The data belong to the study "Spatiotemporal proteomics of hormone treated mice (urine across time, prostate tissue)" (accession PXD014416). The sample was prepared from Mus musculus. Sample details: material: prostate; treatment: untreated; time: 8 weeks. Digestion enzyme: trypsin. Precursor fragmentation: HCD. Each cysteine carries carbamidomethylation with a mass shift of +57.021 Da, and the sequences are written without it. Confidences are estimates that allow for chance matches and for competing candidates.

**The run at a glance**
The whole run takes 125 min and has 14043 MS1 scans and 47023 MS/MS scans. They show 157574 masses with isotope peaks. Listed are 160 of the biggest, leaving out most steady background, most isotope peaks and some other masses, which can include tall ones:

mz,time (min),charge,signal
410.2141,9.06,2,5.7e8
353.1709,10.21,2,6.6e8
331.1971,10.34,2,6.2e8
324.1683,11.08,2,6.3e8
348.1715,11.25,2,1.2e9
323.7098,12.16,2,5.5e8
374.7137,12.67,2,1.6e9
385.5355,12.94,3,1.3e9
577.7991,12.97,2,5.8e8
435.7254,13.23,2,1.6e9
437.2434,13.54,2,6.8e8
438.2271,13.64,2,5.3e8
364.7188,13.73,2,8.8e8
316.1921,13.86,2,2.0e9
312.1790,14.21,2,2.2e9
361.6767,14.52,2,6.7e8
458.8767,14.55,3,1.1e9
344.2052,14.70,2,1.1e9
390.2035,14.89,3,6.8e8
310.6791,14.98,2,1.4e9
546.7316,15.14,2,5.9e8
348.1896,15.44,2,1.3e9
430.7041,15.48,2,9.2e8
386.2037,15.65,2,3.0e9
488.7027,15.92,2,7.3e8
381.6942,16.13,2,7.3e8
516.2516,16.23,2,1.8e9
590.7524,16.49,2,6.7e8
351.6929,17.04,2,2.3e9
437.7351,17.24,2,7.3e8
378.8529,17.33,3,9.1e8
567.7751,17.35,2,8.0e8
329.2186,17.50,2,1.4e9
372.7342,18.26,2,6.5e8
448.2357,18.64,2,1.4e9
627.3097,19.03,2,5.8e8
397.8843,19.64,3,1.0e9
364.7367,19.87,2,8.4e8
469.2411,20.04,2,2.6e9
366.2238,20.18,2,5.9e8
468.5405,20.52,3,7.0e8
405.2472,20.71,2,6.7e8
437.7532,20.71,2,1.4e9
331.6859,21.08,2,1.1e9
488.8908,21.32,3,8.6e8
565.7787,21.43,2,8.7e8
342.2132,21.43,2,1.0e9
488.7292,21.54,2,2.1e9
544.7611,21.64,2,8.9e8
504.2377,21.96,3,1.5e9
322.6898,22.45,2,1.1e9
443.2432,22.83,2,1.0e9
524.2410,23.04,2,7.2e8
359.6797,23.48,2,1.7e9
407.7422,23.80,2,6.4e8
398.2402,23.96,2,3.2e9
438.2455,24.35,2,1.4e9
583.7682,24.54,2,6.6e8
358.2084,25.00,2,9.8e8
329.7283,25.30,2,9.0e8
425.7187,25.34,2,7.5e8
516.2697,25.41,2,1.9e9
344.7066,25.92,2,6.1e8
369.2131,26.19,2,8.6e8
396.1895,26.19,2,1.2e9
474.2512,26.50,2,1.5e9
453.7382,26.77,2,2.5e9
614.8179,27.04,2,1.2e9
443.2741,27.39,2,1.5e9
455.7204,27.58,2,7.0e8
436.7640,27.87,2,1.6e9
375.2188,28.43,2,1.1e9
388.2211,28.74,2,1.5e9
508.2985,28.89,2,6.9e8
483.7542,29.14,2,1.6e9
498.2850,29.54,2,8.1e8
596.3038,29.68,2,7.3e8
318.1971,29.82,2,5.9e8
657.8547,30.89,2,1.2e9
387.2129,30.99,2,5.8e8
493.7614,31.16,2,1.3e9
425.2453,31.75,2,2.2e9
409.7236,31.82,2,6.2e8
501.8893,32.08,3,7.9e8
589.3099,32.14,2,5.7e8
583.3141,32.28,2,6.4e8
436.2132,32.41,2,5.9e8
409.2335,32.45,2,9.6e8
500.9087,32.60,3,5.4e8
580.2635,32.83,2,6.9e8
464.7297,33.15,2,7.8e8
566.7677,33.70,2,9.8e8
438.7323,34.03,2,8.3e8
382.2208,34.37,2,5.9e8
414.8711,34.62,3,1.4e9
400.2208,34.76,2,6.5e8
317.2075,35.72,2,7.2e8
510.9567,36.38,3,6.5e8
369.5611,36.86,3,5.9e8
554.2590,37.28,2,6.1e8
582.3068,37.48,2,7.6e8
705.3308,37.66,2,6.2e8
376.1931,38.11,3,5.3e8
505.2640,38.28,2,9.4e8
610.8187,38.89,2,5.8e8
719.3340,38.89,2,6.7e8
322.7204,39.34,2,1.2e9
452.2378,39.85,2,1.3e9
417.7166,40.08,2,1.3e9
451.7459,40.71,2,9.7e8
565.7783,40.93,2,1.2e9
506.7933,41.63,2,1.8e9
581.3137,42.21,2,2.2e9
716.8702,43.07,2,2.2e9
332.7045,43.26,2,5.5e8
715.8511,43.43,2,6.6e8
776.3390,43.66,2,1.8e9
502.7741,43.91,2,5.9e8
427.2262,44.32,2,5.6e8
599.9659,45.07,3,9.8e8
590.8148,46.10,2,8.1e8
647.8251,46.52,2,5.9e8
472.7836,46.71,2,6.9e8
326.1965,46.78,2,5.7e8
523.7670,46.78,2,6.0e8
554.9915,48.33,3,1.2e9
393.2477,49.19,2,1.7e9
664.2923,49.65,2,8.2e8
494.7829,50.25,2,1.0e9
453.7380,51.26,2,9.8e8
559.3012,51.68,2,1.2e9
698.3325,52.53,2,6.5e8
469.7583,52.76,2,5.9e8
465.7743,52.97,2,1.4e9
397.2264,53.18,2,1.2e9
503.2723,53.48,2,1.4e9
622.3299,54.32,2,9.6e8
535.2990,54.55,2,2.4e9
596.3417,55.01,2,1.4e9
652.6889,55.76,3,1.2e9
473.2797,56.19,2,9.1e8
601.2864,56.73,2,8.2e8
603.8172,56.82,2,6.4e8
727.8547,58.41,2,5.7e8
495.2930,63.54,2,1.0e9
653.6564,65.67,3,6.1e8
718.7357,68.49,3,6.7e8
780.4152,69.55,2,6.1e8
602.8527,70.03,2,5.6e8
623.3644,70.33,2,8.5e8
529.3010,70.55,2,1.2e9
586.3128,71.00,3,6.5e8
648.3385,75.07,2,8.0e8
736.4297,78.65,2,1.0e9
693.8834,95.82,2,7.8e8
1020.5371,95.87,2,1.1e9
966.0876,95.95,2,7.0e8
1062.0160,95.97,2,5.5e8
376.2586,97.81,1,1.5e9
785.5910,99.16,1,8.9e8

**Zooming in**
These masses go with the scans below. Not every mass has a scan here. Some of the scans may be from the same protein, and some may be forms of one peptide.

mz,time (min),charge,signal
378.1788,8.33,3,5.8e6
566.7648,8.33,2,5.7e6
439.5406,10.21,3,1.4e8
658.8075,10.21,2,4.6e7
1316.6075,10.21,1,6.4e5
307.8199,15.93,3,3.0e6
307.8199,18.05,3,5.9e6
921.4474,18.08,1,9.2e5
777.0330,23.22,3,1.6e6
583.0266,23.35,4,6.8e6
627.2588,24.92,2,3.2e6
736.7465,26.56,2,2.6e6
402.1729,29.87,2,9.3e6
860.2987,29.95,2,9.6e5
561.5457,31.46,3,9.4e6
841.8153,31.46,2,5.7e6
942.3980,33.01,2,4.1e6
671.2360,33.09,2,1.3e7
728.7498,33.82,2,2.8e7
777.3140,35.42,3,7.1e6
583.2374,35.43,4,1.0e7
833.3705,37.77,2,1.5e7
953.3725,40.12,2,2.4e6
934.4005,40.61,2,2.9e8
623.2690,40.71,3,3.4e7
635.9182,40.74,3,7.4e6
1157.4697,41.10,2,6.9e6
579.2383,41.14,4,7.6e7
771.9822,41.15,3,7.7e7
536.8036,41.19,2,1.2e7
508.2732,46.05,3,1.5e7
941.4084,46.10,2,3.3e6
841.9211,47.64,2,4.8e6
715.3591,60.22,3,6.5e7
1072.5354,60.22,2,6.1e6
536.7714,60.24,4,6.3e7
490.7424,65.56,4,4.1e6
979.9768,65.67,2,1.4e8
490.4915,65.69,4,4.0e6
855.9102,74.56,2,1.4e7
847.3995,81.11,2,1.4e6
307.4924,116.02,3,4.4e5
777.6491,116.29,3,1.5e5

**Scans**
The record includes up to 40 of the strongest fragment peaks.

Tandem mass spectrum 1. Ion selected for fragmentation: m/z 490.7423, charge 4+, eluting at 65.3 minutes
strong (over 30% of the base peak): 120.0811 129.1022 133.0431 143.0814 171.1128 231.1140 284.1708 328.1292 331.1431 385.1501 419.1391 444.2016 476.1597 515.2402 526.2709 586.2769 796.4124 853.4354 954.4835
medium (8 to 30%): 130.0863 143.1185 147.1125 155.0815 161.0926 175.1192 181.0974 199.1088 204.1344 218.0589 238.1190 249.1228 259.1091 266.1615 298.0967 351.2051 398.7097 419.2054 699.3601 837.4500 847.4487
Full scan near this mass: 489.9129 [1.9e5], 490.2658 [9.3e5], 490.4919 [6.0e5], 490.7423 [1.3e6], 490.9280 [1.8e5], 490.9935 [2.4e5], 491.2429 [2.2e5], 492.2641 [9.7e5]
Proposed sequence: EFCGLITSPTGPLAACHK via the M+1 peak (0.99)
Fragment assignments: {"120.0811": "F immonium", "129.1022": "y1-H2O", "130.0863": "y1-NH3", "133.0431": "C(cam) immonium", "143.0814": "int AA", "143.1185": "int GL-CO", "147.1125": "y1", "155.0815": "int GP", "171.1128": "int GL", "181.0974": "int PT-H2O", "199.1088": "int PT", "218.0589": "int CG", "249.1228": "a2", "259.1091": "b2-H2O", "266.1615": "y2-H2O", "284.1708": "y2", "298.0967": "int CH", "331.1431": "int CGL", "398.7097": "y7++", "419.1391": "b3-H2O", "444.2016": "y3", "476.1597": "b4-H2O", "515.2402": "y4", "526.2709": "y10++", "586.2769": "y5", "699.3601": "y6", "796.4124": "y7", "853.4354": "y8", "954.4835": "y9"}

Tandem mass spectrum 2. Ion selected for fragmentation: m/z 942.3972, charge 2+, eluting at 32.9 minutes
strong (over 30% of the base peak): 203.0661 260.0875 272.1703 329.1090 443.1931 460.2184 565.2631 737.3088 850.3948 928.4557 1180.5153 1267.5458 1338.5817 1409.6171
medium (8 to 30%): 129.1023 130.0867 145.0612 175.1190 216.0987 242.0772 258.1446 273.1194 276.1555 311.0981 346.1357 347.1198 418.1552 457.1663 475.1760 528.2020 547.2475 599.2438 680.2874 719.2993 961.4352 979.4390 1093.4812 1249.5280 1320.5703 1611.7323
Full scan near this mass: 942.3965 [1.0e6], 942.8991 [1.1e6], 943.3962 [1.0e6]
Proposed sequence: SDGSQAASSNELGDSW(+15.99)EK (0.75)
Fragment assignments: {"129.1023": "y1-H2O", "130.0867": "y1-NH3", "145.0612": "int GS", "203.0661": "b2", "216.0987": "int SQ", "242.0772": "b3-H2O", "258.1446": "y2-H2O", "260.0875": "b3", "273.1194": "int GSQ", "276.1555": "y2", "329.1090": "b4-H2O", "347.1198": "b4", "418.1552": "int SSNE", "457.1663": "b5-H2O", "460.2184": "y3-H2O", "475.1760": "b5", "528.2020": "b6-H2O", "547.2475": "y9++", "565.2631": "y4", "599.2438": "b7-H2O", "680.2874": "y5", "719.2993": "y6-H2O", "737.3088": "y6", "850.3948": "y7", "961.4352": "y8-H2O", "979.4390": "y8", "1093.4812": "y9", "1180.5153": "y10", "1249.5280": "y11-H2O", "1267.5458": "y11", "1320.5703": "y12-H2O", "1338.5817": "y12", "1409.6171": "y13"}

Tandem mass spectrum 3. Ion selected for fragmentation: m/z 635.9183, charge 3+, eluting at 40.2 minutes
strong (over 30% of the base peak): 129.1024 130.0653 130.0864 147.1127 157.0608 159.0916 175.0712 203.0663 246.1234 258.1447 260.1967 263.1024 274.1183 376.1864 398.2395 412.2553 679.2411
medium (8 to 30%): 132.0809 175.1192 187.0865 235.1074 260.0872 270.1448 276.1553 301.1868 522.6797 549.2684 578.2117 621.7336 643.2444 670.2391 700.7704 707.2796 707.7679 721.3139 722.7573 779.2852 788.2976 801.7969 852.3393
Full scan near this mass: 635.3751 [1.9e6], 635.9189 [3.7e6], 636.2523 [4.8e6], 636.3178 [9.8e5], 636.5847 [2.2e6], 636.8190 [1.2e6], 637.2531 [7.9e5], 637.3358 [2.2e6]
Proposed sequence: SDGSQAASSNELGDSWEK with a calcium ion in place of two protons (+37.947 Da) (unlocalised) (0.40)
Fragment assignments: {"129.1024": "y1-H2O", "130.0864": "y1-NH3", "147.1127": "y1", "159.0916": "W immonium", "175.0712": "a2", "203.0663": "b2", "258.1447": "y2-H2O", "260.0872": "b3", "276.1553": "y2", "549.2684": "y4", "707.2796": "y13-H2O++", "707.7679": "y13-NH3++", "721.3139": "y6", "852.3393": "y16++"}

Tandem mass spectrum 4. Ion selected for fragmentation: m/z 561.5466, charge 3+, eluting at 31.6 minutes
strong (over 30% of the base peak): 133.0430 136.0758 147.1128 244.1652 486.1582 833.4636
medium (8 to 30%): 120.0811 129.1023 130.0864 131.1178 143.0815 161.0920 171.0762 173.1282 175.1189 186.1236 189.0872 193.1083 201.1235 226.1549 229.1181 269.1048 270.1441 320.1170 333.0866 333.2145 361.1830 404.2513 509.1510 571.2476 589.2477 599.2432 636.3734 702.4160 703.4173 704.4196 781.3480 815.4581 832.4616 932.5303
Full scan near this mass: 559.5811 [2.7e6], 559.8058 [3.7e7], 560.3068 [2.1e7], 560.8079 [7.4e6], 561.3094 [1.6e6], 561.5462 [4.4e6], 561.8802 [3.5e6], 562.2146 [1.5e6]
Proposed sequence: HMCGLCGDYN(+0.98)DDPK (0.85)
Fragment assignments: {"129.1023": "y1-H2O", "130.0864": "y1-NH3", "133.0430": "C(cam) immonium", "136.0758": "Y immonium", "147.1128": "y1", "226.1549": "y2-H2O", "244.1652": "y2", "269.1048": "b2", "333.0866": "int CGD", "486.1582": "b4", "509.1510": "int DYN(+0.98)D", "571.2476": "a5", "589.2477": "y5", "599.2432": "b5"}

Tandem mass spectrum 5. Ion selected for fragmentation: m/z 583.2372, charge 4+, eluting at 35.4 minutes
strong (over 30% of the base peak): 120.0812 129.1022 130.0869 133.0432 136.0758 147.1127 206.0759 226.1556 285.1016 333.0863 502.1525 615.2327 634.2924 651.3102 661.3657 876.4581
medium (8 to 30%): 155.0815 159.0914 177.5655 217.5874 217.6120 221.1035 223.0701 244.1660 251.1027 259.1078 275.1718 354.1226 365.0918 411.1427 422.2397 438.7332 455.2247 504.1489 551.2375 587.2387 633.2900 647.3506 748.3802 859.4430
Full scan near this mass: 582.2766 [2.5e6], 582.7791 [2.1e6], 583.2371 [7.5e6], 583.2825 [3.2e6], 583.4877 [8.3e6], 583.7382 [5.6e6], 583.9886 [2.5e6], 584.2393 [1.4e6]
Proposed sequence: HM(+15.99)CGLCGDYNDDPKNDFQK (0.99)
Fragment assignments: {"120.0812": "F immonium", "129.1022": "y1-H2O", "130.0869": "y1-NH3", "133.0432": "C(cam) immonium", "136.0758": "Y immonium", "147.1127": "y1", "221.1035": "b2-CH4SO", "223.0701": "b3++", "226.1556": "int PK", "275.1718": "y2", "285.1016": "b2", "333.0863": "int CGD", "365.0918": "int M(+15.99)CG", "422.2397": "y3", "438.7332": "y7++", "455.2247": "int DPKN", "502.1525": "b4", "551.2375": "b5-CH4SO", "587.2387": "a5", "615.2327": "b5", "651.3102": "y5", "876.4581": "y7"}

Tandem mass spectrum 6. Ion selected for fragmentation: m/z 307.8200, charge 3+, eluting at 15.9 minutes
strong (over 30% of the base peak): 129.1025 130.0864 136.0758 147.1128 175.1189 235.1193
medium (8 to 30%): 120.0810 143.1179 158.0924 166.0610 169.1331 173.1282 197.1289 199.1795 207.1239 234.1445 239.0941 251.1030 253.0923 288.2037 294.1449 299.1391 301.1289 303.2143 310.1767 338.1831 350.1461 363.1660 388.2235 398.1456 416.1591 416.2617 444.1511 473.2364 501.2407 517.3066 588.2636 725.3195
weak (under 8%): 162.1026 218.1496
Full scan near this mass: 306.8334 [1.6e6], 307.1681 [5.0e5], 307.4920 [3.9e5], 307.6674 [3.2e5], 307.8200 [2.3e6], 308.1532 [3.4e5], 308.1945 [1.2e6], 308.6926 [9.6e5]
Proposed sequence: VPHN(+0.98)YYK (0.99)
Fragment assignments: {"129.1025": "y1-H2O", "130.0864": "y1-NH3", "136.0758": "Y immonium", "147.1128": "y1", "169.1331": "a2", "197.1289": "b2", "310.1767": "y2", "350.1461": "int PHN(+0.98)", "363.1660": "y5++", "416.1591": "int HN(+0.98)Y", "473.2364": "y3", "588.2636": "y4", "725.3195": "y5"}

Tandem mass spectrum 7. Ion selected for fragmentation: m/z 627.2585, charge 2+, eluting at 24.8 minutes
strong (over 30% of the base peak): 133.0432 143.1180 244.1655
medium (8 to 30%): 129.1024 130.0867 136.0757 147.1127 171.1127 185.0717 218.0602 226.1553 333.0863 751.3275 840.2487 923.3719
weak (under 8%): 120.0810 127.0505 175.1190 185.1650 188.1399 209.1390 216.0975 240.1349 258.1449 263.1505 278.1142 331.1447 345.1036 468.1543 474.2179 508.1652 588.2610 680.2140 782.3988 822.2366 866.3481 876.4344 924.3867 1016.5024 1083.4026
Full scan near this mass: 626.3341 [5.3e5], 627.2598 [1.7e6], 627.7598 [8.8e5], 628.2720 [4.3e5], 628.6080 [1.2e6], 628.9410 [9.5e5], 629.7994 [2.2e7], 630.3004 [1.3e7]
Proposed sequence: GLCGDYNDDPK (0.99)
Fragment assignments: {"129.1024": "y1-H2O", "130.0867": "y1-NH3", "133.0432": "C(cam) immonium", "136.0757": "Y immonium", "143.1180": "a2", "147.1127": "y1", "171.1127": "b2", "218.0602": "int CG", "226.1553": "y2-H2O", "244.1655": "y2", "278.1142": "int YN", "331.1447": "b3", "333.0863": "int CGD", "345.1036": "int NDD", "474.2179": "y4", "508.1652": "int DYND", "588.2610": "y5", "751.3275": "y6", "866.3481": "y7", "923.3719": "y8", "1083.4026": "y9"}

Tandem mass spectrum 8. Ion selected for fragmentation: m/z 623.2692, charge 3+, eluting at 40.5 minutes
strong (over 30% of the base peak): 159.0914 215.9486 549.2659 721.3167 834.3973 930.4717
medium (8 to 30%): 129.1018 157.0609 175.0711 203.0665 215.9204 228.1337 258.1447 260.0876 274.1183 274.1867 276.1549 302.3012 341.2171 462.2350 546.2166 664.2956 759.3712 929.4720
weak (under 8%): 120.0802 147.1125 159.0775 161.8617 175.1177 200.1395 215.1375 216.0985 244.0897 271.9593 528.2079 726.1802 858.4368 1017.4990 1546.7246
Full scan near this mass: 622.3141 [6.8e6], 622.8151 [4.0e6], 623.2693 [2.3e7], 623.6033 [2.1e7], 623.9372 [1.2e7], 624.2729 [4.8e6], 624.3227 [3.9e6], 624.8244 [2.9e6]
Proposed sequence: SDGSQAASSNELGDSWEK (0.99)
Fragment assignments: {"129.1018": "y1-H2O", "147.1125": "y1", "159.0775": "int AS", "159.0914": "W immonium", "175.0711": "a2", "203.0665": "b2", "216.0985": "int SQ", "258.1447": "y2-H2O", "260.0876": "b3", "274.1183": "int SW", "276.1549": "y2", "462.2350": "y3", "528.2079": "b6-H2O", "546.2166": "b6", "549.2659": "y4", "664.2956": "y5", "721.3167": "y6", "834.3973": "y7"}

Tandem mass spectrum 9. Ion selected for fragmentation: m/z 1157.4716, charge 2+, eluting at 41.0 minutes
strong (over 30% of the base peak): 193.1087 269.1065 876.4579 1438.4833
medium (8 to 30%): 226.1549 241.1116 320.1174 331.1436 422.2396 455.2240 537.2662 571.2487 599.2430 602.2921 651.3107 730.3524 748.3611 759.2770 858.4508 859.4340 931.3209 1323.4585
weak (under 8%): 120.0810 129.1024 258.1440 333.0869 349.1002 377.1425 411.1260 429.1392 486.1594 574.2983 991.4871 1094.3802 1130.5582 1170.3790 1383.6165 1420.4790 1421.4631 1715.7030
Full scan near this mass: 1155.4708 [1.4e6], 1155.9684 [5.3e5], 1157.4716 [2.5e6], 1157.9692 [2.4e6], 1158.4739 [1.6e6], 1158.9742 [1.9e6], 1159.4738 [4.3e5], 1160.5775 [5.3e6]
Relative to scan 5, this peptide measures about 15.99 Da lighter. Recurring here: that scan's y3, y5 and y7. Moved by the same mass: that scan's b2 to 269.1065, b4 to 486.1594, b5 to 599.2430.
Proposed sequence: HMCGLCGDYNDDPKNDFQK (0.99)
Fragment assignments: {"120.0810": "F immonium", "129.1024": "y1-H2O", "226.1549": "int PK", "241.1116": "a2", "258.1440": "y2-NH3", "269.1065": "b2", "331.1436": "int CGL", "333.0869": "int CGD", "349.1002": "int MCG", "411.1260": "b3-H2O", "422.2396": "y3", "429.1392": "b3", "455.2240": "int DPKN", "486.1594": "b4", "537.2662": "y4", "571.2487": "a5", "599.2430": "b5", "602.2921": "int PKNDF", "651.3107": "y5", "730.3524": "int PKNDFQ", "759.2770": "b6", "858.4508": "y7-H2O", "859.4340": "y7-NH3", "876.4579": "y7", "931.3209": "b8", "991.4871": "y8", "1094.3802": "b9", "1323.4585": "b11", "1383.6165": "y11", "1420.4790": "b12-H2O", "1421.4631": "b12-NH3", "1438.4833": "b12", "1715.7030": "y14"}

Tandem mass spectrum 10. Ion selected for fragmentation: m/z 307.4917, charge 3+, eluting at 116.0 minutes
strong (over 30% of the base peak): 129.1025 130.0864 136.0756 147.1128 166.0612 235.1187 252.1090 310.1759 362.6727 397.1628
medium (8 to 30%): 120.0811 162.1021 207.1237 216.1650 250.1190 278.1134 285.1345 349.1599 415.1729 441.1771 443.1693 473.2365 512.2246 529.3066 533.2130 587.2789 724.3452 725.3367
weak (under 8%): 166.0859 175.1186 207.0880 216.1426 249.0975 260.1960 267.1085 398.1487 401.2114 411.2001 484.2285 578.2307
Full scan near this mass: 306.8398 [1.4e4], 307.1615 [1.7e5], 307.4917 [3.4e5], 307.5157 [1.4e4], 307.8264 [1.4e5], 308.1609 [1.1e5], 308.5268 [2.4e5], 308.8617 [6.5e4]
Compared with scan 6, the neutral mass is about 0.98 Da lighter. Recurring here: that scan's y1, y2 and y3. Shifted by that mass, divided by the ion's charge: scan 6's y4 to 587.2789, y5 to 724.3452, y5++ to 362.6727.
Proposed sequence: VPHNYYK (0.99)
Fragment assignments: {"129.1025": "y1-H2O", "130.0864": "y1-NH3", "136.0756": "Y immonium", "147.1128": "y1", "310.1759": "y2", "349.1599": "int PHN", "362.6727": "y5++", "411.2001": "y6++", "415.1729": "int HNY", "441.1771": "int NYY", "473.2365": "y3", "512.2246": "int PHNY", "578.2307": "int HNYY", "587.2789": "y4", "724.3452": "y5"}

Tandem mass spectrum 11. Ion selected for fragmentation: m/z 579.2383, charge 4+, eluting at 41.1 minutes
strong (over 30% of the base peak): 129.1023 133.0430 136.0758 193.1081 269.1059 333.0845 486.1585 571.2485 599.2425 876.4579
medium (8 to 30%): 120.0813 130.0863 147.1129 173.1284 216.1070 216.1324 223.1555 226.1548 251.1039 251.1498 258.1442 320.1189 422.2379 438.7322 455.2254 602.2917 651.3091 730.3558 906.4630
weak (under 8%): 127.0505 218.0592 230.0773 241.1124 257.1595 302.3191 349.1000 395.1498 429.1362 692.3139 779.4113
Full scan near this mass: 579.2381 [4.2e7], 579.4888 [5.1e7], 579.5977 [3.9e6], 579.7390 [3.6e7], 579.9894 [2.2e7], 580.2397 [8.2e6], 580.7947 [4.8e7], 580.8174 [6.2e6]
The same neutral mass as scan 9, in a different charge state and at about the same time. The peaks in common include scan 9's b2, b3, b4, b5, y3, y5 and y7.
Proposed sequence: HMCGLCGDYNDDPKNDFQK (0.99)
Fragment assignments: {"120.0813": "F immonium", "129.1023": "y1-H2O", "130.0863": "y1-NH3", "133.0430": "C(cam) immonium", "136.0758": "Y immonium", "147.1129": "y1", "218.0592": "int CG", "226.1548": "int PK", "230.0773": "int ND", "241.1124": "a2", "257.1595": "y2-H2O", "258.1442": "y2-NH3", "269.1059": "b2", "333.0845": "int CGD", "349.1000": "int MCG", "422.2379": "y3", "429.1362": "b3", "438.7322": "y7++", "455.2254": "int DPKN", "486.1585": "b4", "571.2485": "a5", "599.2425": "b5", "602.2917": "int PKNDF", "651.3091": "y5", "692.3139": "y11++", "730.3558": "int PKNDFQ", "779.4113": "y6", "876.4579": "y7"}

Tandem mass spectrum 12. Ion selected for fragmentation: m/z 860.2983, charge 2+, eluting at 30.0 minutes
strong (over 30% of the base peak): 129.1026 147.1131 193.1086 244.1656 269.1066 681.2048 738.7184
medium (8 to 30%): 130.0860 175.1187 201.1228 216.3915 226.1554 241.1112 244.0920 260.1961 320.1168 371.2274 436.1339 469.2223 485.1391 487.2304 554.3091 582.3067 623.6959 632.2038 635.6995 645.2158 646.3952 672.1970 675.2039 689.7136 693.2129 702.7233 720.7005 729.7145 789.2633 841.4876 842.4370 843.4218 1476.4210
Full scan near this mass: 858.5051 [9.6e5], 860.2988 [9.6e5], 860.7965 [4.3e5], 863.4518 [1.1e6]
Proposed sequence: unknown

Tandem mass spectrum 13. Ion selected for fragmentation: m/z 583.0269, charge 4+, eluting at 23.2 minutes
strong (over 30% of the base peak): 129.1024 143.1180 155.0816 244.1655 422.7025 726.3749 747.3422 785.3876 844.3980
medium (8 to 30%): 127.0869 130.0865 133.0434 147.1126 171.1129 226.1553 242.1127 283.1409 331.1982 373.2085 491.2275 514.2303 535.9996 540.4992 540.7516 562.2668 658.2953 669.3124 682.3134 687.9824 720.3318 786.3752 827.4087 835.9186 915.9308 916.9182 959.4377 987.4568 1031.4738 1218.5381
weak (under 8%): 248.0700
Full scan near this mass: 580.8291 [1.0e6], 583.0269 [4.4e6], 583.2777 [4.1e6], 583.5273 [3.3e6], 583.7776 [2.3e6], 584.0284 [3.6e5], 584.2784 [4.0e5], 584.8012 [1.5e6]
Proposed sequence: AVPGSSCTPRPSCKPGQACSPK (0.99)
Fragment assignments: {"127.0869": "int PG-CO", "129.1024": "y1-H2O", "130.0865": "y1-NH3", "133.0434": "C(cam) immonium", "143.1180": "a2", "147.1126": "y1", "155.0816": "int PG", "171.1129": "b2", "226.1553": "y2-H2O", "242.1127": "int PGS", "244.1655": "y2", "248.0700": "int SC", "283.1409": "int PGQ", "331.1982": "y3", "422.7025": "y8++", "491.2275": "y4", "540.4992": "y20++++", "540.7516": "y20++++ isotope", "562.2668": "y5", "687.9824": "y19+++", "720.3318": "y20+++", "726.3749": "int PRPSCK", "747.3422": "y7", "785.3876": "y14++", "827.4087": "y15-NH3++", "835.9186": "y15++", "844.3980": "y8", "915.9308": "y16++", "959.4377": "y17++", "1031.4738": "y19++"}

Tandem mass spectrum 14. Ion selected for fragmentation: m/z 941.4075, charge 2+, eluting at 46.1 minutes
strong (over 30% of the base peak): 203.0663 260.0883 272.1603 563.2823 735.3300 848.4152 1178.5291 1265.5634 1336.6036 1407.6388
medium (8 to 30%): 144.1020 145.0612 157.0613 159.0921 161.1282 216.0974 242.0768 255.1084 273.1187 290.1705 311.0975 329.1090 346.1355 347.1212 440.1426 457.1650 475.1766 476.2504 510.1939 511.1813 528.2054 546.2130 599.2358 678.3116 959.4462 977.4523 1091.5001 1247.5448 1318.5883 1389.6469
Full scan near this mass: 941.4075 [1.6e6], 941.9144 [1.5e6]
Proposed sequence: SDGSQAASSNELGDSWEK(+14.02) (0.50); SDGSQAASSNELGDSWE(+14.02)K (0.40)
Localization is not certain.
Fragment assignments for the first candidate: {"144.1020": "y1-NH3", "145.0612": "int GS", "159.0921": "W immonium", "161.1282": "y1", "203.0663": "b2", "216.0974": "int SQ", "242.0768": "b3-H2O", "255.1084": "int GSQ-H2O", "260.0883": "b3", "272.1603": "y2-H2O", "273.1187": "int GSQ", "290.1705": "y2", "329.1090": "b4-H2O", "347.1212": "b4", "457.1650": "b5-H2O", "475.1766": "b5", "476.2504": "y3", "528.2054": "b6-H2O", "546.2130": "b6", "563.2823": "y4", "599.2358": "b7-H2O", "678.3116": "y5", "735.3300": "y6", "848.4152": "y7", "959.4462": "y8-H2O", "977.4523": "y8", "1091.5001": "y9", "1178.5291": "y10", "1247.5448": "y11-H2O", "1265.5634": "y11", "1318.5883": "y12-H2O", "1336.6036": "y12", "1407.6388": "y13"}

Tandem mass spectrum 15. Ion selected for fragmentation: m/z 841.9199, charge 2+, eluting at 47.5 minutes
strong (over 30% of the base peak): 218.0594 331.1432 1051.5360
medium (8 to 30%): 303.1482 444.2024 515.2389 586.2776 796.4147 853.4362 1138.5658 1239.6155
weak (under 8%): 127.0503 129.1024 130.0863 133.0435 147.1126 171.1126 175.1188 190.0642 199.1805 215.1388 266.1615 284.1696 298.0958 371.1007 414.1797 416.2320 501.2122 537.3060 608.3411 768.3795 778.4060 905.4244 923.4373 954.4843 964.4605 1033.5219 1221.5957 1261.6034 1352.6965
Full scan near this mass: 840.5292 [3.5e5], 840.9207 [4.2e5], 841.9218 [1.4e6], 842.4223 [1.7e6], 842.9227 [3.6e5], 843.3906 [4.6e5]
Proposed sequence: CGLITSPTGPLAACHK (0.50); CGLLTSPTGPLAACHK (0.50)
These differ only by I and L, which have the same mass.
Fragment assignments for the first candidate: {"129.1024": "y1-H2O", "130.0863": "y1-NH3", "133.0435": "a1", "147.1126": "y1", "171.1126": "int GL", "190.0642": "a2", "215.1388": "int IT", "218.0594": "b2", "266.1615": "y2-H2O", "284.1696": "y2", "298.0958": "int CH", "303.1482": "a3", "331.1432": "b3", "444.2024": "y3", "515.2389": "y4", "537.3060": "int PTGPLA", "586.2776": "y5", "796.4147": "y7", "853.4362": "y8", "954.4843": "y9", "1033.5219": "y10-H2O", "1051.5360": "y10", "1138.5658": "y11", "1221.5957": "y12-H2O", "1352.6965": "y13"}

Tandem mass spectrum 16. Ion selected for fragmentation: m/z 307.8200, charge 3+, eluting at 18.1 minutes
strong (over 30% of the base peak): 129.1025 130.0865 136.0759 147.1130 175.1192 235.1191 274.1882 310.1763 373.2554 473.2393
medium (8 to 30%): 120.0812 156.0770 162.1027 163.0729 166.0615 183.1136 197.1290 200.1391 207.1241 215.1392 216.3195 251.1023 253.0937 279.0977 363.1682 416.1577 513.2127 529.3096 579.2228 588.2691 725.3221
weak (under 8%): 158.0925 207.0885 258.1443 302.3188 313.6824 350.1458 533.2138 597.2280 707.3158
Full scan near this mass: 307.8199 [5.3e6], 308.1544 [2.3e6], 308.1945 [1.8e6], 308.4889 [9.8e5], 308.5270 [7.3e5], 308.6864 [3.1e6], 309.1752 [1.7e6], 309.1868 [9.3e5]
The same precursor as scan 6, but 2 min later. Recurring here: that scan's b2, y1, y2, y3, y4, y5 and y5++.
Proposed sequence: VPHN(+0.98)YYK (0.99)
Fragment assignments: {"129.1025": "y1-H2O", "130.0865": "y1-NH3", "136.0759": "Y immonium", "147.1130": "y1", "197.1290": "b2", "310.1763": "y2", "350.1458": "int PHN(+0.98)", "363.1682": "y5++", "416.1577": "int HN(+0.98)Y", "473.2393": "y3", "513.2127": "int PHN(+0.98)Y", "579.2228": "int HN(+0.98)YY", "588.2691": "y4", "725.3221": "y5"}

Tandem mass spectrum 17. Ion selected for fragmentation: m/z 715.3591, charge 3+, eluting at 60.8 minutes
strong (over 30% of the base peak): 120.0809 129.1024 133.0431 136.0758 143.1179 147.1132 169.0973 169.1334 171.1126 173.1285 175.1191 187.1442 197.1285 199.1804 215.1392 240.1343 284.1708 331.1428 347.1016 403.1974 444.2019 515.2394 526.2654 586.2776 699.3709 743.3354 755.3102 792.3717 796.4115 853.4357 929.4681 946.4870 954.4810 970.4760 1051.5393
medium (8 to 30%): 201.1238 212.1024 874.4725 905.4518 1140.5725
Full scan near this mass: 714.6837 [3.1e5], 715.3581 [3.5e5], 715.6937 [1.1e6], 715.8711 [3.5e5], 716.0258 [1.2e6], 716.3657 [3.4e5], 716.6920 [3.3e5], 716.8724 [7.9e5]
Proposed sequence: GKEFCGLITSPTGPLAACHK (0.99)
Fragment assignments: {"120.0809": "F immonium", "129.1024": "y1-H2O", "133.0431": "C(cam) immonium", "143.1179": "int GL-CO", "147.1132": "y1", "169.0973": "b2-NH3", "171.1126": "int GL", "187.1442": "int IT-CO", "197.1285": "int IT-H2O", "215.1392": "int IT", "284.1708": "y2", "331.1428": "b6-H2O++", "444.2019": "y3", "515.2394": "y4", "526.2654": "y10++", "586.2776": "y5", "699.3709": "y6", "792.3717": "b7", "796.4115": "y7", "853.4357": "y8", "905.4518": "b8", "954.4810": "y9", "1051.5393": "y10"}

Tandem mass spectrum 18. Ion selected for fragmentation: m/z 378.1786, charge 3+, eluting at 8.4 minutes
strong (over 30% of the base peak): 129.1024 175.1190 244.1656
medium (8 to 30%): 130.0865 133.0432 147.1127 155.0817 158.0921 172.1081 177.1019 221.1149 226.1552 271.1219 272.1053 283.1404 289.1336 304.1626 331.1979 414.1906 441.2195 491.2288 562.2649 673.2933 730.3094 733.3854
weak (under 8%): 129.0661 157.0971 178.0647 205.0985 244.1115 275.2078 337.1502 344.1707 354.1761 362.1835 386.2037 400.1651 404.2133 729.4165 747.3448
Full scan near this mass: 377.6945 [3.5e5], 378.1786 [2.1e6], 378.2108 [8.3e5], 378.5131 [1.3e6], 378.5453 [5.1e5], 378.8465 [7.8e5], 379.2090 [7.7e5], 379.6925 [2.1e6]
Against scan 13, this peptide measures about 1196.56 Da lighter. Shared peaks include that scan's y1, y2, y3, y4, y5 and y7.
Proposed sequence: CKPGQACSPK (0.99)
Fragment assignments: {"129.1024": "y1-H2O", "130.0865": "y1-NH3", "133.0432": "a1", "147.1127": "y1", "155.0817": "int PG", "157.0971": "y3-H2O++", "226.1552": "y2-H2O", "244.1656": "y2", "271.1219": "b2-H2O", "272.1053": "b2-NH3", "283.1404": "int PGQ", "289.1336": "b2", "331.1979": "y3", "337.1502": "y6-NH3++", "354.1761": "int PGQA", "414.1906": "y8-NH3++", "491.2288": "y4", "562.2649": "y5", "673.2933": "y6-NH3", "747.3448": "y7"}

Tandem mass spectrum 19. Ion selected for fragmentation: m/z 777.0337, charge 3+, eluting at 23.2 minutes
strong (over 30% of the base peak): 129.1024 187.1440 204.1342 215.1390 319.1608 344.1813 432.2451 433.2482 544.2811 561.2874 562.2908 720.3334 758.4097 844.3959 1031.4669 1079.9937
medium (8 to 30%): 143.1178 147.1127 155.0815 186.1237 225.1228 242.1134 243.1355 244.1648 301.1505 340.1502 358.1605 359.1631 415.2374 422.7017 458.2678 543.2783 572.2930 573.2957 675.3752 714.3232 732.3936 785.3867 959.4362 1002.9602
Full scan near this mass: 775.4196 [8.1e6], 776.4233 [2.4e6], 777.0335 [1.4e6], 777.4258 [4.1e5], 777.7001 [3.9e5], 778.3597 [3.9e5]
The same neutral mass as scan 13, at another charge and at about the same time. Recurring here: that scan's y1, y2, y8, y8++, y14++, y17++, y19++ and y20+++.
Proposed sequence: AVPGSSCTPRPSCKPGQACSPK (0.90)
Fragment assignments: {"129.1024": "y1-H2O", "143.1178": "a2", "147.1127": "y1", "244.1648": "y2", "422.7017": "y8++", "720.3334": "y20+++", "785.3867": "y14++", "844.3959": "y8", "959.4362": "y17++", "1002.9602": "y18++", "1031.4669": "y19++", "1079.9937": "y20++"}

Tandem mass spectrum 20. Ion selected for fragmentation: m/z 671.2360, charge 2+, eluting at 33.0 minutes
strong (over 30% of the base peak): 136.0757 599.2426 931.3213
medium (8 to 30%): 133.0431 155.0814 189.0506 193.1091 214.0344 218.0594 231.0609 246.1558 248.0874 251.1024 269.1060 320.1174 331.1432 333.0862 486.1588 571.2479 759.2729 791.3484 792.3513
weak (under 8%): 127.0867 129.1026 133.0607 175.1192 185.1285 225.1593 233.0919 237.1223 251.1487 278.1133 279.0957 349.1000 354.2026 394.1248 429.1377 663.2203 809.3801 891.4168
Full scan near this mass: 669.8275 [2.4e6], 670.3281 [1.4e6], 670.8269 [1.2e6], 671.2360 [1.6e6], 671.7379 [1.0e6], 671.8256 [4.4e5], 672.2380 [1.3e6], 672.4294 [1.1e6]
Against scan 11, the neutral mass is about 972.47 Da lighter. Recurring here: scan 11's b2, b3, b4 and b5.
Proposed sequence: HMCGLCGDYND (0.99)
Fragment assignments: {"133.0431": "C(cam) immonium", "136.0757": "Y immonium", "218.0594": "int CG", "231.0609": "y2-NH3", "248.0874": "y2", "251.1024": "int DY-CO", "269.1060": "b2", "278.1133": "int YN", "279.0957": "int DY", "331.1432": "int CGL", "333.0862": "int CGD", "349.1000": "int MCG", "394.1248": "y3-NH3", "429.1377": "b3", "486.1588": "b4", "571.2479": "a5", "599.2426": "b5", "759.2729": "b6", "931.3213": "b8"}

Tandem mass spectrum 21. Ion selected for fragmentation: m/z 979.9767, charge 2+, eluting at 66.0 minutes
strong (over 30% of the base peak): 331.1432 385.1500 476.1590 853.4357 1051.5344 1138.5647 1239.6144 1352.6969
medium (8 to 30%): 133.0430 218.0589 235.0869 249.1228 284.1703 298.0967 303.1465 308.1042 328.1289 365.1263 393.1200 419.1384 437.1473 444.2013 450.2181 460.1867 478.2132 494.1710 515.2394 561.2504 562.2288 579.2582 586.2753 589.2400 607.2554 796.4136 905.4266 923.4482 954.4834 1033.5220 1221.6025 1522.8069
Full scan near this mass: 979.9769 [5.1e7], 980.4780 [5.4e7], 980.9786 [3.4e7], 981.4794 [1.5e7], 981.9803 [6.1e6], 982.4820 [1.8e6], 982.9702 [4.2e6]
Against scan 17, this peptide measures about 185.12 Da lighter. Shared peaks include that scan's y2, y3, y4, y5, y7, y8, y9 and y10. Moved by the same mass: that scan's b7 to 607.2554 (b5 here).
Proposed sequence: EFCGLITSPTGPLAACHK (0.99)
Fragment assignments: {"133.0430": "C(cam) immonium", "218.0589": "int CG", "249.1228": "a2", "284.1703": "y2", "298.0967": "int CH", "308.1042": "int FC", "331.1432": "int CGL", "365.1263": "int FCG", "419.1384": "b3-H2O", "437.1473": "b3", "444.2013": "y3", "476.1590": "b4-H2O", "478.2132": "int FCGL", "494.1710": "b4", "515.2394": "y4", "579.2582": "a5", "586.2753": "y5", "589.2400": "b5-H2O", "607.2554": "b5", "796.4136": "y7", "853.4357": "y8", "954.4834": "y9", "1033.5220": "y10-H2O", "1051.5344": "y10", "1138.5647": "y11", "1221.6025": "y12-H2O", "1239.6144": "y12", "1352.6969": "y13", "1522.8069": "y15"}

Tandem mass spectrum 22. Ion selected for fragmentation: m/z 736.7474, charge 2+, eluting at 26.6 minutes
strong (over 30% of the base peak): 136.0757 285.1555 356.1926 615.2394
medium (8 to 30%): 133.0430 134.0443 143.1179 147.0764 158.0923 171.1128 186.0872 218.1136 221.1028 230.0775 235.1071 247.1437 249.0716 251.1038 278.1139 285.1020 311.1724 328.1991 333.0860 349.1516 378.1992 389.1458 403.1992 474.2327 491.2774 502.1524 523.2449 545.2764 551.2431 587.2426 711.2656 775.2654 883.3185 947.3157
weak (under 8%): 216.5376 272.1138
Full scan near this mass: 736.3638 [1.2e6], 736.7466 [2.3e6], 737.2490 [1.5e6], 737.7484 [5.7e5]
Against scan 5, this peptide measures about 857.44 Da lighter. Shared peaks include scan 5's b2, b4 and b5.
Proposed sequence: HM(+15.99)CGLCGDYNDD (0.95)
Fragment assignments: {"133.0430": "C(cam) immonium", "134.0443": "y1", "136.0757": "Y immonium", "221.1028": "b2-CH4SO", "249.0716": "y2", "285.1020": "b2", "333.0860": "int CGD", "502.1524": "b4", "551.2431": "b5-CH4SO", "587.2426": "a5", "615.2394": "b5", "711.2656": "b6-CH4SO", "775.2654": "b6", "883.3185": "b8-CH4SO", "947.3157": "b8"}

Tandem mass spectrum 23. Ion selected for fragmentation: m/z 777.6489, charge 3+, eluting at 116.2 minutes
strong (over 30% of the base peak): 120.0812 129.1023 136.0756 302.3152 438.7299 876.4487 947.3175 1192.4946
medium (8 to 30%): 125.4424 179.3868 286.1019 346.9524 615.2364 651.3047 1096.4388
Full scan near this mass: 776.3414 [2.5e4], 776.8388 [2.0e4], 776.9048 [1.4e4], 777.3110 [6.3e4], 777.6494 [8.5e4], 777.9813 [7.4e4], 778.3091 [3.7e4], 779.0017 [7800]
Proposed sequence: HM(+15.99)CGLCGDYNDDPKNDFQK via the M+1 peak (0.55)
Fragment assignments: {"120.0812": "F immonium", "129.1023": "y1-H2O", "136.0756": "Y immonium", "438.7299": "y7++", "615.2364": "b5", "651.3047": "y5", "876.4487": "y7", "947.3175": "b8"}

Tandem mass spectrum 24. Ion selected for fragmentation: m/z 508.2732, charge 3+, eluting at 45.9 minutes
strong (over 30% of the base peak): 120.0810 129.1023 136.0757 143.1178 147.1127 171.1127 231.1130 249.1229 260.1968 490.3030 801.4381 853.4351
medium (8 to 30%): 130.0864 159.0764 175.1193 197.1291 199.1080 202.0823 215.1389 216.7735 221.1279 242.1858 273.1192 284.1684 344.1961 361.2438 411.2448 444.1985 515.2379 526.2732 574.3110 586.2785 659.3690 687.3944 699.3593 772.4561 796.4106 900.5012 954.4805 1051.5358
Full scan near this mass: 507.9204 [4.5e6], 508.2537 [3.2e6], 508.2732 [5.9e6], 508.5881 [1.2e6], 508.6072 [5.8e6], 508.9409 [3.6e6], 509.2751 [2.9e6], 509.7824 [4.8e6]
Proposed sequence: GLITSPTGPLAACHK (0.50); GLLTSPTGPLAACHK (0.50)
These differ only by I and L, which have the same mass.
Fragment assignments for the first candidate: {"129.1023": "y1-H2O", "130.0864": "y1-NH3", "143.1178": "a2", "147.1127": "y1", "171.1127": "b2", "284.1684": "y2", "444.1985": "y3", "515.2379": "y4", "526.2732": "y10++", "586.2785": "y5", "699.3593": "y6", "796.4106": "y7", "853.4351": "y8", "954.4805": "y9", "1051.5358": "y10"}

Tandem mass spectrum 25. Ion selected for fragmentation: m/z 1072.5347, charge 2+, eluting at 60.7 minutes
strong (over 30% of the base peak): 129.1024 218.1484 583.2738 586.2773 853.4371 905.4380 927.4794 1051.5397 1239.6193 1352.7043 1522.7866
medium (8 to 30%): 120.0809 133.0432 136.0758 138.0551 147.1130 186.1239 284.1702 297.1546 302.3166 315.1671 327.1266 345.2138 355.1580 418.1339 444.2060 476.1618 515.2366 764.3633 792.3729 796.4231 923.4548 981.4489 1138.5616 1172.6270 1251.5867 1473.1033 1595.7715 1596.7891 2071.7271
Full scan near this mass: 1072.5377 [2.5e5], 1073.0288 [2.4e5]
Same neutral mass as scan 17, in a different charge state and at about the same time. The peaks in common include scan 17's y1, y2, y3, y4, y5, y7, y8 and y10.
Proposed sequence: GKEFCGLITSPTGPLAACHK (0.99)
Fragment assignments: {"120.0809": "F immonium", "129.1024": "y1-H2O", "133.0432": "C(cam) immonium", "147.1130": "y1", "186.1239": "b2", "284.1702": "y2", "297.1546": "b3-H2O", "315.1671": "b3", "444.2060": "y3", "515.2366": "y4", "586.2773": "y5", "792.3729": "b7", "796.4231": "y7", "853.4371": "y8", "1051.5397": "y10", "1138.5616": "y11", "1239.6193": "y12", "1352.7043": "y13"}

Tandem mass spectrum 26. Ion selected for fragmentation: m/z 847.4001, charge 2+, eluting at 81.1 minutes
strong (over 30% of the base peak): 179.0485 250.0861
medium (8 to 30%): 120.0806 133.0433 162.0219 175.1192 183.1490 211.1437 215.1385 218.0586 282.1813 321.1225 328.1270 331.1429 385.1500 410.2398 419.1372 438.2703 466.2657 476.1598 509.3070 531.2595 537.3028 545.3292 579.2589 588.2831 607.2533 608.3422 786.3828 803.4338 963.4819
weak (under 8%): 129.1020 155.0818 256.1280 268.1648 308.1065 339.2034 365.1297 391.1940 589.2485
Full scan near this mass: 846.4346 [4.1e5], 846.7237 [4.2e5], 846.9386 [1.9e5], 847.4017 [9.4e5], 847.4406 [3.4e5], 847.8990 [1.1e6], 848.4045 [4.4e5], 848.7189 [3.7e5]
Compared with scan 21, this peptide measures about 265.15 Da lighter. The peaks in common include that scan's b5. Shifted by that mass: scan 21's y3 to 179.0485 (y1 here), y4 to 250.0861 (y2 here), y5 to 321.1225 (y3 here), y7 to 531.2595 (y5 here), y8 to 588.2831 (y6 here).
Proposed sequence: EFCGLITSPTGPLAAC (0.90)
Fragment assignments: {"120.0806": "F immonium", "133.0433": "C(cam) immonium", "155.0818": "int GP", "179.0485": "y1", "183.1490": "int PL-CO", "211.1437": "int PL", "215.1385": "int IT", "218.0586": "int CG", "250.0861": "y2", "256.1280": "int PTG", "268.1648": "int GPL", "282.1813": "int PLA", "308.1065": "int FC", "321.1225": "y3", "331.1429": "int CGL", "339.2034": "int GPLA", "365.1297": "int FCG", "419.1372": "b3-H2O", "466.2657": "int PTGPL", "476.1598": "b4-H2O", "531.2595": "y5", "537.3028": "int PTGPLA", "579.2589": "a5", "588.2831": "y6", "589.2485": "b5-H2O", "607.2533": "b5", "786.3828": "y8"}

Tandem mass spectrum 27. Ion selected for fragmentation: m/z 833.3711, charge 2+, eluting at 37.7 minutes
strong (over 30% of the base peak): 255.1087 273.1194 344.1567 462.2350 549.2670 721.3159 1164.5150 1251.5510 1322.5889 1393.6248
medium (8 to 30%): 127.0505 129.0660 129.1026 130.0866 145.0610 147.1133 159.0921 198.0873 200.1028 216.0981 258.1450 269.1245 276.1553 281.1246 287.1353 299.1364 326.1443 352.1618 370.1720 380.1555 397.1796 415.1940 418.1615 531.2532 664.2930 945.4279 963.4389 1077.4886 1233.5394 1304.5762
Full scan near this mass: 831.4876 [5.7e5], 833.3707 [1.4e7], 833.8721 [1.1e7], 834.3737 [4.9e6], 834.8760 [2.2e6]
Relative to scan 8, this peptide measures about 202.06 Da lighter. The peaks in common include scan 8's y1, y2, y3, y4, y5 and y6. Shifted by that mass: that scan's b6 to 344.1567 (b4 here).
Proposed sequence: GSQAASSNELGDSWEK (0.99)
Fragment assignments: {"127.0505": "b2-H2O", "129.1026": "y1-H2O", "130.0866": "y1-NH3", "145.0610": "b2", "147.1133": "y1", "159.0921": "W immonium", "198.0873": "int SQ-H2O", "200.1028": "int QA", "216.0981": "int SQ", "255.1087": "b3-H2O", "258.1450": "y2-H2O", "269.1245": "int SQA-H2O", "273.1194": "b3", "276.1553": "y2", "287.1353": "int SQA", "326.1443": "b4-H2O", "344.1567": "b4", "397.1796": "b5-H2O", "415.1940": "b5", "462.2350": "y3", "531.2532": "y4-H2O", "549.2670": "y4", "664.2930": "y5", "721.3159": "y6", "945.4279": "b10", "963.4389": "y8", "1077.4886": "y9", "1164.5150": "y10", "1233.5394": "y11-H2O", "1251.5510": "y11", "1304.5762": "y12-H2O", "1322.5889": "y12", "1393.6248": "y13"}

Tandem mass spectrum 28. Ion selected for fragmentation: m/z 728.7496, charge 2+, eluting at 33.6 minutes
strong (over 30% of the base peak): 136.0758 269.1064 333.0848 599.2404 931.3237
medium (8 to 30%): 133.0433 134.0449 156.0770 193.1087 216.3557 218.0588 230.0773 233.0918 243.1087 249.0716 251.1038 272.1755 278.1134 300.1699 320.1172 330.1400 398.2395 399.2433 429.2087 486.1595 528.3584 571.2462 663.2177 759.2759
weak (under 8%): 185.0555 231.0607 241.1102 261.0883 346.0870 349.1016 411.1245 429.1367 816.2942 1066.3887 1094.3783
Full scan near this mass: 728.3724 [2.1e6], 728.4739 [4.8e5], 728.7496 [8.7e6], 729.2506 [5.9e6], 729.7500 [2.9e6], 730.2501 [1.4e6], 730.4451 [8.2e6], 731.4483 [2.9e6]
Against scan 22, the neutral mass is about 16.00 Da lighter. Recurring here: that scan's y1 and y2. Shifted by that mass: scan 22's b2 to 269.1064, b4 to 486.1595, b5 to 599.2404, b6 to 759.2759, b8 to 931.3237.
Proposed sequence: HMCGLCGDYNDD (0.99)
Fragment assignments: {"133.0433": "C(cam) immonium", "134.0449": "y1", "136.0758": "Y immonium", "218.0588": "int CG", "230.0773": "int ND", "231.0607": "y2-H2O", "241.1102": "a2", "249.0716": "y2", "269.1064": "b2", "278.1134": "int YN", "333.0848": "int CGD", "346.0870": "y3-NH3", "349.1016": "int MCG", "411.1245": "b3-H2O", "429.1367": "b3", "486.1595": "b4", "571.2462": "a5", "599.2404": "b5", "759.2759": "b6", "816.2942": "b7", "931.3237": "b8", "1066.3887": "a9", "1094.3783": "b9"}

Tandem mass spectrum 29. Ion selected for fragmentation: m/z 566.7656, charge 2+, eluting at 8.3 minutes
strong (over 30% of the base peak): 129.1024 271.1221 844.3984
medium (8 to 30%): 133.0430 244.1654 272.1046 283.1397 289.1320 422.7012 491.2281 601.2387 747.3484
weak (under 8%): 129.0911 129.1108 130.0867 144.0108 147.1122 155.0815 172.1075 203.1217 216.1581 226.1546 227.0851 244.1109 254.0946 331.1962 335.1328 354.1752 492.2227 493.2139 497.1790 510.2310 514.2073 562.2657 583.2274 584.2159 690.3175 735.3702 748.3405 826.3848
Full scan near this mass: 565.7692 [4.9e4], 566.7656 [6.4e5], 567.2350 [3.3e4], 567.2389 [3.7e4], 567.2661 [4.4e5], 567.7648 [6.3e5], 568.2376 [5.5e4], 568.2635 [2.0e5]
The same neutral mass as scan 18, at another charge and at about the same time. The peaks in common include that scan's b2, y1, y2, y3, y4, y5 and y7.
Proposed sequence: CKPGQACSPK (0.99)
Fragment assignments: {"129.1024": "y1-H2O", "130.0867": "y1-NH3", "133.0430": "a1", "147.1122": "y1", "155.0815": "int PG", "226.1546": "y2-H2O", "244.1654": "y2", "271.1221": "b2-H2O", "272.1046": "b2-NH3", "283.1397": "int PGQ", "289.1320": "b2", "331.1962": "y3", "354.1752": "int PGQA", "422.7012": "y8++", "491.2281": "y4", "514.2073": "int PGQAC", "562.2657": "y5", "601.2387": "int PGQACS", "690.3175": "y6", "747.3484": "y7", "826.3848": "y8-H2O", "844.3984": "y8"}

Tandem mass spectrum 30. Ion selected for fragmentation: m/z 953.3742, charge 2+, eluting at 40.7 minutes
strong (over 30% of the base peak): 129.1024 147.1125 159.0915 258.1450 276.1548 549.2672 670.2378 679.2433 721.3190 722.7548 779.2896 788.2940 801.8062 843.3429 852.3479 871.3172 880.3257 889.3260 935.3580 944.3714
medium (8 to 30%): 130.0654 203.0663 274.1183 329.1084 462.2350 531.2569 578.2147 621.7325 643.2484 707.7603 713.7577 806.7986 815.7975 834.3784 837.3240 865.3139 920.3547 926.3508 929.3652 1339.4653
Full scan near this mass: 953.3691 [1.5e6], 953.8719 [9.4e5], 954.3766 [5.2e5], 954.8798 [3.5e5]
Proposed sequence: SDGSQAASSNELGDSWEK plus a calcium ion in place of two protons (+37.947 Da), site not determined (0.40)
Fragment assignments: {"129.1024": "y1-H2O", "147.1125": "y1", "159.0915": "W immonium", "203.0663": "b2", "258.1450": "y2-H2O", "276.1548": "y2", "329.1084": "b4-H2O", "462.2350": "y3", "531.2569": "y4-H2O", "549.2672": "y4", "721.3190": "y6", "843.3429": "y16-H2O++", "852.3479": "y16++", "944.3714": "parent-H2O++", "1339.4653": "b14-H2O"}

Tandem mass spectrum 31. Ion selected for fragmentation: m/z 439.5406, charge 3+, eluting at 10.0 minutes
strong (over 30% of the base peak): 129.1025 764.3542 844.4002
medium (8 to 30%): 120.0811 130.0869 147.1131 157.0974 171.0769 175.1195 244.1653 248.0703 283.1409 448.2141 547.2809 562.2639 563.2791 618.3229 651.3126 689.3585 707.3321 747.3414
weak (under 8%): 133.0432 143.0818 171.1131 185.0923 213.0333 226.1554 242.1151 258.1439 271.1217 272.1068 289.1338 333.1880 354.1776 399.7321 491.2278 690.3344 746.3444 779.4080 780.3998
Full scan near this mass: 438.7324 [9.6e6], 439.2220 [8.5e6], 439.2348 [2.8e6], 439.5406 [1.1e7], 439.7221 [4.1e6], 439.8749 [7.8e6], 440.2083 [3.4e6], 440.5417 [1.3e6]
Relative to scan 29, this peptide measures about 184.08 Da heavier. Shared peaks include that scan's y1, y2, y4, y5, y7 and y8.
Proposed sequence: PSCKPGQACSPK (0.99)
Fragment assignments: {"129.1025": "y1-H2O", "130.0869": "y1-NH3", "133.0432": "C(cam) immonium", "147.1131": "y1", "157.0974": "a2", "185.0923": "b2", "226.1554": "y2-H2O", "244.1653": "y2", "283.1409": "int PGQ", "354.1776": "int PGQA", "491.2278": "y4", "562.2639": "y5", "690.3344": "y6", "747.3414": "y7", "844.4002": "y8"}

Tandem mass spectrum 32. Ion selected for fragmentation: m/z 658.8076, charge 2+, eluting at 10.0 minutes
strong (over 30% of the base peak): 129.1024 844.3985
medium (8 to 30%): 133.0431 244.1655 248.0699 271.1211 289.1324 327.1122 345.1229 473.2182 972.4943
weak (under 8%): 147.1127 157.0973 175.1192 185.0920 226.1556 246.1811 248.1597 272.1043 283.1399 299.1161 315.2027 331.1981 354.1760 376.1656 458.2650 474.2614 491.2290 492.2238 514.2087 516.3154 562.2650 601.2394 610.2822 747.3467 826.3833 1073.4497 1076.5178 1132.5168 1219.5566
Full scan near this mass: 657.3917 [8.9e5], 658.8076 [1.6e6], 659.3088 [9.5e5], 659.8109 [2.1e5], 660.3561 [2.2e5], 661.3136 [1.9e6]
Same neutral mass as scan 31, at another charge and at about the same time. Shared peaks include that scan's b2, y1, y2, y4, y5, y7 and y8.
Proposed sequence: PSCKPGQACSPK (0.99)
Fragment assignments: {"129.1024": "y1-H2O", "133.0431": "C(cam) immonium", "147.1127": "y1", "157.0973": "a2", "185.0920": "b2", "226.1556": "y2-H2O", "244.1655": "y2", "248.0699": "int SC", "283.1399": "int PGQ", "289.1324": "int CK", "327.1122": "b3-H2O", "331.1981": "y3", "345.1229": "b3", "354.1760": "int PGQA", "376.1656": "int SCK", "473.2182": "b4", "491.2290": "y4", "514.2087": "int PGQAC", "562.2650": "y5", "601.2394": "int PGQACS", "610.2822": "y11++", "747.3467": "y7", "826.3833": "b8", "844.3985": "y8", "972.4943": "y9", "1073.4497": "b10", "1132.5168": "y10", "1219.5566": "y11"}

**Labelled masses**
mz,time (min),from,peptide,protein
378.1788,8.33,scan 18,CKPGQACSPK,Fcgbpl1
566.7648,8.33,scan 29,CKPGQACSPK,Fcgbpl1
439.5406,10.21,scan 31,PSCKPGQACSPK,Fcgbpl1
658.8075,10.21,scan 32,PSCKPGQACSPK,Fcgbpl1
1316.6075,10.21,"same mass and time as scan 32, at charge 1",PSCKPGQACSPK,Fcgbpl1
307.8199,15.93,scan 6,VPHN(+0.98)YYK,Fcgbpl1
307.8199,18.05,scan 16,VPHN(+0.98)YYK,Fcgbpl1
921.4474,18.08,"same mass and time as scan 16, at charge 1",VPHN(+0.98)YYK,Fcgbpl1
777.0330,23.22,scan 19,AVPGSSCTPRPSCKPGQACSPK,Fcgbpl1
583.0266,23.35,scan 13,AVPGSSCTPRPSCKPGQACSPK,Fcgbpl1
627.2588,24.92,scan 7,GLCGDYNDDPK,Fcgbpl1
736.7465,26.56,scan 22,HM(+15.99)CGLCGDYNDD,Fcgbpl1
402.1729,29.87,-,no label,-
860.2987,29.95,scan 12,no label,-
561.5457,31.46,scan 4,HMCGLCGDYN(+0.98)DDPK,Fcgbpl1
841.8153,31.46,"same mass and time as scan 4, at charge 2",HMCGLCGDYN(+0.98)DDPK,Fcgbpl1
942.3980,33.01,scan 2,SDGSQAASSNELGDSW(+15.99)EK (uncertain),"Fcgbpl1, if the peptide is right"
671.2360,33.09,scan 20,HMCGLCGDYND,Fcgbpl1
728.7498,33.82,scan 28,HMCGLCGDYNDD,Fcgbpl1
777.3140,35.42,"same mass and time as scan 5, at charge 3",HM(+15.99)CGLCGDYNDDPKNDFQK,Fcgbpl1
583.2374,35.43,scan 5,HM(+15.99)CGLCGDYNDDPKNDFQK,Fcgbpl1
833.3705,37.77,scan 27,GSQAASSNELGDSWEK,Fcgbpl1
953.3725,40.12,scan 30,"SDGSQAASSNELGDSWEK, carrying a calcium ion in place of two protons (+37.947 Da) at an undetermined site (only a guess)","Fcgbpl1, if the peptide is right"
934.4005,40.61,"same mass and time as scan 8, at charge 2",SDGSQAASSNELGDSWEK,Fcgbpl1
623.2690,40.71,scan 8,SDGSQAASSNELGDSWEK,Fcgbpl1
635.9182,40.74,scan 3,SDGSQAASSNELGDSWEK with a calcium ion in place of two protons (+37.947 Da) (unlocalised) (only a guess),"Fcgbpl1, if the peptide is right"
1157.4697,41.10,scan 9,HMCGLCGDYNDDPKNDFQK,Fcgbpl1
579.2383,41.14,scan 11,HMCGLCGDYNDDPKNDFQK,Fcgbpl1
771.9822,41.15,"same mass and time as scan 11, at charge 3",HMCGLCGDYNDDPKNDFQK,Fcgbpl1
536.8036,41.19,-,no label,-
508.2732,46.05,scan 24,GLITSPTGPLAACHK (I or L uncertain),Fcgbpl1
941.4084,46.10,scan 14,SDGSQAASSNELGDSWEK(+14.02) (site uncertain),Fcgbpl1
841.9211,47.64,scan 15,CGLITSPTGPLAACHK (I or L uncertain),Fcgbpl1
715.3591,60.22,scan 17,GKEFCGLITSPTGPLAACHK,Fcgbpl1
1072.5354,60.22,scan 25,GKEFCGLITSPTGPLAACHK,Fcgbpl1
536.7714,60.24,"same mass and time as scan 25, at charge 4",GKEFCGLITSPTGPLAACHK,Fcgbpl1
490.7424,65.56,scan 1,EFCGLITSPTGPLAACHK via the M+1 peak,Fcgbpl1
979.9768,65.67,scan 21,EFCGLITSPTGPLAACHK,Fcgbpl1
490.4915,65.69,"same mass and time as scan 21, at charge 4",EFCGLITSPTGPLAACHK,Fcgbpl1
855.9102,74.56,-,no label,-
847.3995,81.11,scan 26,EFCGLITSPTGPLAAC,Fcgbpl1
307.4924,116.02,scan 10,VPHNYYK,Fcgbpl1
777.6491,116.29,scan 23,HM(+15.99)CGLCGDYNDDPKNDFQK via the M+1 peak (uncertain),"Fcgbpl1, if the peptide is right"

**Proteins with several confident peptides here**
- Scans 1, 4, 5, 6, 7, 8, 9, 10, 11, 13, 14, 15, 16, 17, 18, 19, 20, 21, 22, 24, 25, 26, 27, 28, 29, 31 and 32: 16 peptides of Mucin-2 (Fcgbpl1, E9PVG8). These scans cover residues 960-1025 and 1036-1055 of its 2581 residues. Scans 2, 3, 23 and 30 may belong here too.